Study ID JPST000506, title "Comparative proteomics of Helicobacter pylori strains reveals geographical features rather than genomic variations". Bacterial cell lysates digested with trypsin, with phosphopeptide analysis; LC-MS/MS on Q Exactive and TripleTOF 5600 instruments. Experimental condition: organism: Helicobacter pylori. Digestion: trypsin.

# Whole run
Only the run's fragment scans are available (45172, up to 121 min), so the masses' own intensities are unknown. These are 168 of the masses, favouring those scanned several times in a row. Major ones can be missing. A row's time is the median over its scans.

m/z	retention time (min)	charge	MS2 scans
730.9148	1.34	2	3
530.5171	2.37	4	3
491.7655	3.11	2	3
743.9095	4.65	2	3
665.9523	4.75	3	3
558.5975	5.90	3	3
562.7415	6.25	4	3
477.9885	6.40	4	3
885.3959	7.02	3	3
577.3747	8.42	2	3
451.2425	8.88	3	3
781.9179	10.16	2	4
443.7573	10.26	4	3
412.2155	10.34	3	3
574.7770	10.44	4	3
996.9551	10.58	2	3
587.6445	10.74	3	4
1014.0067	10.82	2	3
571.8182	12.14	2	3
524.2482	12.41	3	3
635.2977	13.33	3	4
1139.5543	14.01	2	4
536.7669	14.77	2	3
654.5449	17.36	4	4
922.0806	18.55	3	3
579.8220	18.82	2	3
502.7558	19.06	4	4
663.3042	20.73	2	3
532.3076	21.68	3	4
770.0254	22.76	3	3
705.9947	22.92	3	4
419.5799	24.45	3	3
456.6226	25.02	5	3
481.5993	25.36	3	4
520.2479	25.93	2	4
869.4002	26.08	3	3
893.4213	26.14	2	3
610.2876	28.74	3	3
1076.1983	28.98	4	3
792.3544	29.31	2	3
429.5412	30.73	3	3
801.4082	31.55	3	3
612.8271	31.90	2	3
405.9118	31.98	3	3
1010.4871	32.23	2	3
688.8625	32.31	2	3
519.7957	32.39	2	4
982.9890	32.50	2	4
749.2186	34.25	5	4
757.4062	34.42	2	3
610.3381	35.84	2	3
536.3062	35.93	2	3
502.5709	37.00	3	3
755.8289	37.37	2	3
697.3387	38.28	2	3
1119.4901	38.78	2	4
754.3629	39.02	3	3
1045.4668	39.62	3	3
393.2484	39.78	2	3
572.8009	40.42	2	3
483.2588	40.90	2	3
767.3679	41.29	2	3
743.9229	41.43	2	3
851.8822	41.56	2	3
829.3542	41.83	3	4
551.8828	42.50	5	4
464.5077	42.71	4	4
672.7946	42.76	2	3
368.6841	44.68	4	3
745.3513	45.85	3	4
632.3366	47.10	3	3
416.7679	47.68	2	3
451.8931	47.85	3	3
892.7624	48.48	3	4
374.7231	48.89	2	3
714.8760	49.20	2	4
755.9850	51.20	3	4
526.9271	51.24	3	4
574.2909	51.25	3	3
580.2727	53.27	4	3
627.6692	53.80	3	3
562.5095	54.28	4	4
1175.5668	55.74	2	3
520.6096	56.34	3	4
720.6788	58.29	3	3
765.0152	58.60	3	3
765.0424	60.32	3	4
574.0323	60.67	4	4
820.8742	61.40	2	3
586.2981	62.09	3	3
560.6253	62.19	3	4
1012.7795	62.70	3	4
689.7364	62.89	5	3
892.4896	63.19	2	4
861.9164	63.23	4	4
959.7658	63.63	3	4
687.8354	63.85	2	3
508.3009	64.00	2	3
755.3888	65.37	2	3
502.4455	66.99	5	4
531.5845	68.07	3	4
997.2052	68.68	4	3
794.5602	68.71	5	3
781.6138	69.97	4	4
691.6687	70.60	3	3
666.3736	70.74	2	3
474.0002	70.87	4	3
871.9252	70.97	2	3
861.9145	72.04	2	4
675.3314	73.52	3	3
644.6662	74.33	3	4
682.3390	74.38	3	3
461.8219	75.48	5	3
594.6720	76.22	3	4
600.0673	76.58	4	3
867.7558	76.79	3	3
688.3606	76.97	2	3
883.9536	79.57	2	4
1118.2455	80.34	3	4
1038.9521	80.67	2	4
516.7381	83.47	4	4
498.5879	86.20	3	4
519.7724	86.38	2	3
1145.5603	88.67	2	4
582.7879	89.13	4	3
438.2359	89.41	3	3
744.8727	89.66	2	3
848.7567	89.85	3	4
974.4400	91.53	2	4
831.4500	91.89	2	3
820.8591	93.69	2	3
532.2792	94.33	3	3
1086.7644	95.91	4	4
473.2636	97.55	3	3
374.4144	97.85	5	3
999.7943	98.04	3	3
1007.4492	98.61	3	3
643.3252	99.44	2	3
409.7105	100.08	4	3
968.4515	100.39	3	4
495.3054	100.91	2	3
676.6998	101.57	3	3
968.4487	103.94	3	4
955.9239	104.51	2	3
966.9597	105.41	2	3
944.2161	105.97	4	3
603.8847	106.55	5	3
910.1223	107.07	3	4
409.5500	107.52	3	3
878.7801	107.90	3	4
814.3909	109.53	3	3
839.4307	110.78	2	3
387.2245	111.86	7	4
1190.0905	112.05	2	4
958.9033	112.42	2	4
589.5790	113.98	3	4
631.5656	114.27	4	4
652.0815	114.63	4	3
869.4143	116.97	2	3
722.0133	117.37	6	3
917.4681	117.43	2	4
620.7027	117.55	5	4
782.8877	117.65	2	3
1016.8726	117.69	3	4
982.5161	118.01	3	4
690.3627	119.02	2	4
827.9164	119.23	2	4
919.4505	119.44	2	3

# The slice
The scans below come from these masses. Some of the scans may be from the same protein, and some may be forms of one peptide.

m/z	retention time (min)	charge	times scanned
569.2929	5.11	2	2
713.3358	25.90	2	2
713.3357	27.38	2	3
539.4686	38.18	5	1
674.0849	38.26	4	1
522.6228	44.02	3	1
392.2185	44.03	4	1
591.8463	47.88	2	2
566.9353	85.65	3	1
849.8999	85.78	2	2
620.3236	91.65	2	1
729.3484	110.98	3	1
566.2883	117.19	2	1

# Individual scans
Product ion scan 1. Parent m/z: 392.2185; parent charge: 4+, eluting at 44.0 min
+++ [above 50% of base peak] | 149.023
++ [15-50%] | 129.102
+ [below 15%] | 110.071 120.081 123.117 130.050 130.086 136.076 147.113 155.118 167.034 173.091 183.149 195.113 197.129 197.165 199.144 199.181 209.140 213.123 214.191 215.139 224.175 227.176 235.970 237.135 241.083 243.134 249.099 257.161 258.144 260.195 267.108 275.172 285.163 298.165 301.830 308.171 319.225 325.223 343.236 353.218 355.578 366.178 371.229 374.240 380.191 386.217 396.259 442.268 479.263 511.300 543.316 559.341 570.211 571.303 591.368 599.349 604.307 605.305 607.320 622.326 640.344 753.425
Suggested sequence: KIEAEELLEHVQK
Probability correct: 99%
Protein: RNA polymerase sigma factor FliA (C2842_05320, A0A2J9KID2)
Explained peaks:
- y1-H2O, 129.10
- immonium H, 110.07
- y5, 640.34
- y1, 147.11
- y4, 511.30
- b4, 442.27
- b3, 371.23
- y1-NH3, 130.09
- y3, 374.24
- y6, 753.43
- y2-H2O, 257.16
- b5, 571.30
- y2, 275.17
- y5-H2O, 622.33
- LEH internal, 380.19
- b4-NH3^2, 213.12
- y2-NH3, 258.14
- b2-H2O, 224.18
- a5, 543.32
- LEHV internal, 479.26
- EHV internal, 366.18
- a3, 343.24
- b3-H2O, 353.22
- a2, 214.19

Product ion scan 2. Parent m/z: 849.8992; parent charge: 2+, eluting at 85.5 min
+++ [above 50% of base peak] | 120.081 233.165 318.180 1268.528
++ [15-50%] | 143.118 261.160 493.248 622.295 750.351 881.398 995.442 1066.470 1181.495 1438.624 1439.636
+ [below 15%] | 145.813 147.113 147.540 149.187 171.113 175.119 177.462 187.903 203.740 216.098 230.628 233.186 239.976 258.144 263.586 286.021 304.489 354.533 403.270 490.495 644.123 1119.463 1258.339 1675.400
Suggested sequence: FIGISDANMQEGNFR
Probability correct: 99%
Protein: Aspartyl/glutamyl-tRNA(Asn/Gln) amidotransferase subunit B (gatB, O25372)
Explained peaks:
- a2, 233.17
- b3, 318.18
- y11, 1268.53
- immonium F, 120.08
- y13 13C, 1439.64
- b2, 261.16
- y9, 1066.47
- y13, 1438.62
- y8, 995.44
- IG-CO internal, 143.12
- y10, 1181.50
- y5, 622.30
- y6, 750.35
- y7, 881.40
- y4, 493.25
- y1, 175.12
- GIS internal, 258.14
- IG internal, 171.11

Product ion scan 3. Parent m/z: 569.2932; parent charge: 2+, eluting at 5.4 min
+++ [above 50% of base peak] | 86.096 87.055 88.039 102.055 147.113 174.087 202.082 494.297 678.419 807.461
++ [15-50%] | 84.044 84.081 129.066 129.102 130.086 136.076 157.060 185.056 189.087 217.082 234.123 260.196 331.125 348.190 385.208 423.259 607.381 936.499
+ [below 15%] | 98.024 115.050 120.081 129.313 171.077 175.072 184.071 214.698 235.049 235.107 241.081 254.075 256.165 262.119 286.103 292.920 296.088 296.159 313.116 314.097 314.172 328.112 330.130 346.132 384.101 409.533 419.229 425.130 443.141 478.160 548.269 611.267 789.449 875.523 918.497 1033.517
Suggested sequence: NSEEAIAYLK
Probability correct: 99%
Protein: Aspartyl/glutamyl-tRNA(Asn/Gln) amidotransferase subunit B (gatB, O25372)
Explained peaks:
- a2, 174.09
- a1, 87.06
- y4, 494.30
- b2, 202.08
- y7, 807.46
- y6, 678.42
- immonium L/I, 86.10
- immonium E, 102.06
- y1, 147.11
- y2, 260.20
- y1-H2O, 129.10
- y5, 607.38
- y3, 423.26
- immonium Y, 136.08
- SE-CO internal, 189.09
- immonium K-NH3, 84.08
- y8, 936.50
- y1-NH3, 130.09
- IAY internal, 348.19
- immonium E-H2O, 84.04
- SE internal, 217.08
- b3, 331.13
- b2-NH3, 185.06
- EAIA internal, 385.21
- b2-H2O, 184.07
- b3-NH3, 314.10
- b3-H2O, 313.12
- AY internal, 235.11
- AIA internal, 256.17
- EEA internal, 330.13
- y8-H2O, 918.50
- EAI internal, 314.17
- AIAY internal, 419.23
- y7-H2O, 789.45
- b4-NH3, 443.14
- EAI-H2O internal, 296.16

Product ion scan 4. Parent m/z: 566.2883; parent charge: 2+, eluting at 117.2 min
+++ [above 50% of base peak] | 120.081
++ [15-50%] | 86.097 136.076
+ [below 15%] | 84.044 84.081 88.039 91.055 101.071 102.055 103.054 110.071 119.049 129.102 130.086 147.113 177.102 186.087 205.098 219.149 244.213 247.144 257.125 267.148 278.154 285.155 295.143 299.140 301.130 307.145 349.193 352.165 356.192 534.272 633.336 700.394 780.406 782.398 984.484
Suggested sequence: FGFFVGQAMK
Probability correct: 99%
Protein: Aspartyl/glutamyl-tRNA(Asn/Gln) amidotransferase subunit B (gatB, O25372)
Explained peaks:
- immonium F, 120.08
- b2, 205.10
- y1-H2O, 129.10
- immonium K-NH3, 84.08
- a2, 177.10
- y5, 534.27
- y6, 633.34
- y7, 780.41
- y1, 147.11
- immonium Q-NH3, 84.04
- b3, 352.17
- FF-CO internal, 267.15
- y1-NH3, 130.09
- immonium Q, 101.07
- y3, 349.19
- GQA internal, 257.13
- y9, 984.48
- FF internal, 295.14
- GQ internal, 186.09
- y2, 278.15
- VGQA internal, 356.19
- FV internal, 247.14
- VGQ internal, 285.16
- FV-CO internal, 219.15

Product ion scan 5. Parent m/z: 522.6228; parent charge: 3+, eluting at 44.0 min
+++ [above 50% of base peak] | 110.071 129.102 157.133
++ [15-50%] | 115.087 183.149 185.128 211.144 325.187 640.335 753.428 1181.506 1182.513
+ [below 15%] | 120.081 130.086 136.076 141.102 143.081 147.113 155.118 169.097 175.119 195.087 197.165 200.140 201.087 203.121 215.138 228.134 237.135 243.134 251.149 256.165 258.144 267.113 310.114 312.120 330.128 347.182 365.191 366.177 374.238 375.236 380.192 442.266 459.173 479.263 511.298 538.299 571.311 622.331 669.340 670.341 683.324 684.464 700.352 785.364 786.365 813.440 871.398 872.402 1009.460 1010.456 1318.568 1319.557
The same neutral mass as scan 1, at another charge and at about the same time. Recurring here: that scan's b4, b5, y1, y3, y4, y5 and y6.
Suggested sequence: KIEAEELLEHVQK
Probability correct: 99%
Protein: RNA polymerase sigma factor FliA (C2842_05320, A0A2J9KID2)
Explained peaks:
- immonium H, 110.07
- y1-H2O, 129.10
- y6, 753.43
- y5, 640.34
- y1, 147.11
- y4, 511.30
- b6, 700.35
- y1-NH3, 130.09
- y3, 374.24
- y5-H2O, 622.33
- y2-NH3, 258.14
- EHV internal, 366.18
- EAE internal, 330.13
- b7, 813.44
- LEHV internal, 479.26
- LEH internal, 380.19
- EAEE internal, 459.17
- b5, 571.31
- HVQ internal, 365.19
- b4, 442.27
- b6-NH3, 683.32
- EAE-H2O internal, 312.12

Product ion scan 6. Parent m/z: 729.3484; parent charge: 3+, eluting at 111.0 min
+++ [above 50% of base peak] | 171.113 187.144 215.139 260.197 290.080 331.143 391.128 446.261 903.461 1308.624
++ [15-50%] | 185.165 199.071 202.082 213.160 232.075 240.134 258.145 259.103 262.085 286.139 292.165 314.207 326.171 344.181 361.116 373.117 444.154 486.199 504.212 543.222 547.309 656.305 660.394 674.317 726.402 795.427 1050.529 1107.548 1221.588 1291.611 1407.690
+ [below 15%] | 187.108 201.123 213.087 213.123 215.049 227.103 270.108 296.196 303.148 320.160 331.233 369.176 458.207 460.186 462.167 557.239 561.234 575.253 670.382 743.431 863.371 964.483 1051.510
Suggested sequence: [+42.0106]-M[+15.9949]SNAVLYKSNHNIVYSC[+57.0215]K
Probability correct: 70%
Protein: Transposase OrfA (Q93C74), if the peptide is right
Explained peaks:
- b3, 391.13
- b3-H2O, 373.12
- y10, 1221.59
- b6, 674.32
- b4-H2O, 444.15
- y5, 656.31
- b5-H2O, 543.22
- b2-CH4SO, 213.09
- y4, 557.24
- b5, 561.23
- b4, 462.17

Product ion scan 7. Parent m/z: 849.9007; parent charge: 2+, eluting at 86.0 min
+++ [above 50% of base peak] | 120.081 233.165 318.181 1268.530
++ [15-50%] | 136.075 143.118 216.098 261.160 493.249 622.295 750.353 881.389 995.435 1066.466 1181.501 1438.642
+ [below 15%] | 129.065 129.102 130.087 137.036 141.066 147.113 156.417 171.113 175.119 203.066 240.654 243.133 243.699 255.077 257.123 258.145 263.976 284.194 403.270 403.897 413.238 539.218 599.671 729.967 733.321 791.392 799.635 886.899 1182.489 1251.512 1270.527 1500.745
Same precursor as scan 2. Recurring here: that scan's y5, y6, y7, y8, y9, y10, y11 and y13.
Suggested sequence: FIGISDANMQEGNFR
Probability correct: 99%
Protein: Aspartyl/glutamyl-tRNA(Asn/Gln) amidotransferase subunit B (gatB, O25372)
Explained peaks:
- y11, 1268.53
- a2, 233.17
- b3, 318.18
- immonium F, 120.08
- y13, 1438.64
- b2, 261.16
- IG-CO internal, 143.12
- y9, 1066.47
- y4, 493.25
- y8, 995.44
- y6, 750.35
- y10, 1181.50
- y7, 881.39
- y5, 622.30
- GIS internal, 258.15
- y11-NH3, 1251.51
- IG internal, 171.11
- y1, 175.12
- y6-NH3, 733.32
- IGI internal, 284.19
- SD internal, 203.07

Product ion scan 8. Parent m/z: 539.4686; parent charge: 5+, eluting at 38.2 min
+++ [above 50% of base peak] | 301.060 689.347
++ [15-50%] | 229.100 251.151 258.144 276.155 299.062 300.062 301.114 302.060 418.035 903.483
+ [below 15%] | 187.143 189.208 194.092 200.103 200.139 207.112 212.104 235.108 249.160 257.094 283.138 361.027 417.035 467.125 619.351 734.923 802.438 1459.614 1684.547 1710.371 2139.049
Suggested sequence: HLNEHGKEPSDAYLAQTLGENIEK
Probability correct: 60%
Protein: RNA polymerase sigma factor FliA (C2842_05320, A0A2J9KID2), if the peptide is right
Explained peaks:
- y6, 689.35
- y2-H2O, 258.14
- GEN internal, 301.11
- y2, 276.16
- b2, 251.15
- y8, 903.48
- y7, 802.44

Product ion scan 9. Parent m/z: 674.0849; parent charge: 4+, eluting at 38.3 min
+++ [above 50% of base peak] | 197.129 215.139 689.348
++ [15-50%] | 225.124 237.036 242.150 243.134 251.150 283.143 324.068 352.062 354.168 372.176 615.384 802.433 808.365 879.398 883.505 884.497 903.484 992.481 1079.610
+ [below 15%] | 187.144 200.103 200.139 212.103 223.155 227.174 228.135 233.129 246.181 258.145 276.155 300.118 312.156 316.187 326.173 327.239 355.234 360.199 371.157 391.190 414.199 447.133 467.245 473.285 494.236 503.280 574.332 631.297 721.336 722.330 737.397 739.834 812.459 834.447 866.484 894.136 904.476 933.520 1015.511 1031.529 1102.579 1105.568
Suggested sequence: HLNEHGKEPSDAYLAQTLGENIEK
Probability correct: 90%
Protein: RNA polymerase sigma factor FliA (C2842_05320, A0A2J9KID2)
Explained peaks:
- y6, 689.35
- y7, 802.43
- y8, 903.48
- b2, 251.15
- y10, 1102.58
- y4, 503.28
- b5, 631.30
- y9, 1031.53
- a2, 223.16
- y2, 276.16
- y2-H2O, 258.15
- b13^2, 739.83
- b4, 494.24

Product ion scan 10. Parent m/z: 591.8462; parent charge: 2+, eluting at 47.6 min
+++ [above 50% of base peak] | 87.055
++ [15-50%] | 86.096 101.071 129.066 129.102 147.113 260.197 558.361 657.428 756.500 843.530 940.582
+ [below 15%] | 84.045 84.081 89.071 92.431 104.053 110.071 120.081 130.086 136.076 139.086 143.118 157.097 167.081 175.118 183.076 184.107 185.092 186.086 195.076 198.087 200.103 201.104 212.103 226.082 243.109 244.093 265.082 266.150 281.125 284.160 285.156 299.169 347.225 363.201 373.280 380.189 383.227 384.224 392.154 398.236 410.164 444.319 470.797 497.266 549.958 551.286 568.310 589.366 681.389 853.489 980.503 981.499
Suggested sequence: GANPSVVNAILK
Probability correct: 99%
Protein: Aspartyl/glutamyl-tRNA(Asn/Gln) amidotransferase subunit B (gatB, O25372)
Explained peaks:
- immonium N, 87.06
- y9, 940.58
- b2, 129.07
- y6, 657.43
- immonium L/I, 86.10
- a2, 101.07
- y8, 843.53
- y7, 756.50
- y1, 147.11
- y2, 260.20
- y5, 558.36
- y1-H2O, 129.10
- b3, 243.11
- PS internal, 185.09
- immonium K-NH3, 84.08
- PSVVNA internal, 568.31
- VNA internal, 285.16
- y1-NH3, 130.09
- PS-CO internal, 157.10
- PS-H2O internal, 167.08
- VVNA internal, 384.22
- y3, 373.28
- PSV internal, 284.16
- PSV-H2O internal, 266.15
- NP internal, 212.10
- AN internal, 186.09
- y4, 444.32
- NAI internal, 299.17
- NP-CO internal, 184.11
- PSVV internal, 383.23
- b3-NH3, 226.08
- b5-NH3, 410.16
- y9^2, 470.80

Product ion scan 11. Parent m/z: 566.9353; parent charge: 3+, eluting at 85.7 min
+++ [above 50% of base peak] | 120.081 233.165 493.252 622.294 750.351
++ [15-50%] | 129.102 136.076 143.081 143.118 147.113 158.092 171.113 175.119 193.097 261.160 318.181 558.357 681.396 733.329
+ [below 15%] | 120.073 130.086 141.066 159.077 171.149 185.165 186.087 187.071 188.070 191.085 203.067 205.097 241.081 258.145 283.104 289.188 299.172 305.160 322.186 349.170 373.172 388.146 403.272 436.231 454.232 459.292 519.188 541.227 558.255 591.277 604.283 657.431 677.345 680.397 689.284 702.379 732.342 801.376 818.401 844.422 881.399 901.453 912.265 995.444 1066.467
The same neutral mass as scan 2, at another charge and at about the same time. Recurring here: that scan's b3, y1, y4, y5, y6, y7, y8 and y9.
Suggested sequence: FIGISDANMQEGNFR
Probability correct: 99%
Protein: Aspartyl/glutamyl-tRNA(Asn/Gln) amidotransferase subunit B (gatB, O25372)
Explained peaks:
- immonium F, 120.08
- y5, 622.29
- y4, 493.25
- a2, 233.17
- y6, 750.35
- IG-CO internal, 143.12
- y6-NH3, 733.33
- b2, 261.16
- b3, 318.18
- y1, 175.12
- IG internal, 171.11
- y1-NH3, 158.09
- y7, 881.40
- y5-H2O, 604.28
- AN internal, 186.09
- DA internal, 187.07
- y2, 322.19
- b8, 818.40
- DA-CO internal, 159.08
- GIS internal, 258.15
- y8, 995.44
- y2-NH3, 305.16
- y3, 436.23
- y9, 1066.47
- y6-H2O, 732.34
- SDAN internal, 388.15
- b8-NH3, 801.38
- SD internal, 203.07
- GISD internal, 373.17

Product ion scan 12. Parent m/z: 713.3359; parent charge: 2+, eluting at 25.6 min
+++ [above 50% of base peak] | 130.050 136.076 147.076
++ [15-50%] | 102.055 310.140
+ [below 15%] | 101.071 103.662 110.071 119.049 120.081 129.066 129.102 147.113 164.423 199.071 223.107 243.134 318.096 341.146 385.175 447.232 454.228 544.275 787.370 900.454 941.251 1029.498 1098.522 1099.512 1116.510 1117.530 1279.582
Suggested sequence: KGNFPNELESYQ
Probability correct: 99%
Protein: a variant or close relative of 3-methyl-2-oxobutanoate hydroxymethyltransferase (panB, O25698)
Explained peaks:
- y1, 147.08
- immonium Y, 136.08
- y1-NH3, 130.05
- y2, 310.14
- immonium E, 102.06
- b9, 1029.50
- b7, 787.37
- b10, 1116.51
- b10-H2O, 1098.52
- b8, 900.45
- immonium F, 120.08
- b4, 447.23
- immonium Q, 101.07
- b10-NH3, 1099.51
- EL internal, 243.13
- PNE internal, 341.15
- b11, 1279.58
- PNEL internal, 454.23
- y1-H2O, 129.07

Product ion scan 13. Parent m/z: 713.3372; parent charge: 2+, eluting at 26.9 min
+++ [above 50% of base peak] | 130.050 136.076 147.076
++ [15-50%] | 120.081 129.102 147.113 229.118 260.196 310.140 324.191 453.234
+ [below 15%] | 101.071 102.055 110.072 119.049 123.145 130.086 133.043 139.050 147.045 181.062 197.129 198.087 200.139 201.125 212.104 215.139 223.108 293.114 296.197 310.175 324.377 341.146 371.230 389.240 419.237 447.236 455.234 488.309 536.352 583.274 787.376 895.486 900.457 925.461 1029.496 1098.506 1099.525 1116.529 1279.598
The same precursor as scan 12. The peaks in common include scan 12's b4, b7, b8, b9, b10, b11, y1 and y2.
Suggested sequence: KGNFPNELESYQ
Probability correct: 99%
Protein: a variant or close relative of 3-methyl-2-oxobutanoate hydroxymethyltransferase (panB, O25698)
Explained peaks:
- y1, 147.08
- immonium Y, 136.08
- y1-NH3, 130.05
- y2, 310.14
- immonium F, 120.08
- immonium E, 102.06
- PNE internal, 341.15
- b4, 447.24
- b7, 787.38
- b10, 1116.53
- immonium Q, 101.07
- b8, 900.46
- b9, 1029.50
- y2-NH3, 293.11
- PN internal, 212.10
- b11, 1279.60
- PNELE internal, 583.27

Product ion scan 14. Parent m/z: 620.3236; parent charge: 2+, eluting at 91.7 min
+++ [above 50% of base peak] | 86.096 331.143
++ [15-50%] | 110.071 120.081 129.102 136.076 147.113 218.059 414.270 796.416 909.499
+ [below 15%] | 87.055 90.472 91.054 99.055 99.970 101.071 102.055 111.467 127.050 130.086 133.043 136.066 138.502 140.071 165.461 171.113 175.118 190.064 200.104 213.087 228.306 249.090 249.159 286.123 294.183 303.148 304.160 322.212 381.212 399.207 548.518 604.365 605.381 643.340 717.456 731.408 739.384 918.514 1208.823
Suggested sequence: C[+57.0215]GLLGGSTLSFK
Probability correct: 99%
Protein: Methyltransferase domain-containing protein (RGC63_05720, A0AAW9KDB5)
Explained peaks:
- immonium L/I, 86.10
- b3, 331.14
- b2, 218.06
- y8, 796.42
- y9, 909.50
- immonium F, 120.08
- y1-H2O, 129.10
- y1, 147.11
- a2, 190.06
- y3, 381.21
- a3, 303.15
- y1-NH3, 130.09
- y2, 294.18
- a1, 133.04
- y7, 739.38
- GL internal, 171.11

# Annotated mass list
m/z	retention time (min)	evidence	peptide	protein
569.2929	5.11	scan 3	NSEEAIAYLK	gatB
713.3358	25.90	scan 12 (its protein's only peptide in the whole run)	KGNFPNELESYQ	a variant or close relative of panB (rests on one peptide)
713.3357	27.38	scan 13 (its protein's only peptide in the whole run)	KGNFPNELESYQ	a variant or close relative of panB (rests on one peptide)
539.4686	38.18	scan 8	HLNEHGKEPSDAYLAQTLGENIEK (uncertain)	RNA polymerase sigma factor FliA (A0A2J9KID2), if the peptide is right
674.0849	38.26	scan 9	HLNEHGKEPSDAYLAQTLGENIEK	RNA polymerase sigma factor FliA (A0A2J9KID2)
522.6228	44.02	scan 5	KIEAEELLEHVQK	RNA polymerase sigma factor FliA (A0A2J9KID2)
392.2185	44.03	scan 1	KIEAEELLEHVQK	RNA polymerase sigma factor FliA (A0A2J9KID2)
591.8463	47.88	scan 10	GANPSVVNAILK	gatB
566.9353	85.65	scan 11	FIGISDANMQEGNFR	gatB
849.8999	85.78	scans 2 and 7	FIGISDANMQEGNFR	gatB
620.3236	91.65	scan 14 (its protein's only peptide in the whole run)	C[+57.0215]GLLGGSTLSFK	Methyltransferase domain-containing protein (A0AAW9KDB5) (rests on one peptide)
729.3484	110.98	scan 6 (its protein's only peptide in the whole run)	[+42.0106]-M[+15.9949]SNAVLYKSNHNIVYSC[+57.0215]K (uncertain)	Transposase OrfA (Q93C74), if the peptide is right (rests on one peptide)
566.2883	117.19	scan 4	FGFFVGQAMK	gatB

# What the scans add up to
- Scans 1, 5 and 9: 2 peptides of RNA polymerase sigma factor FliA (C2842_05320, A0A2J9KID2). These scans cover residues 132-155 and 186-198 of its 255 residues. Scan 8 may belong here too.
- Scans 2, 3, 4, 7, 10 and 11: 4 peptides of Aspartyl/glutamyl-tRNA(Asn/Gln) amidotransferase subunit B (gatB, O25372). These scans cover residues 159-168, 176-190, 446-455 and 459-470 of its 474 residues.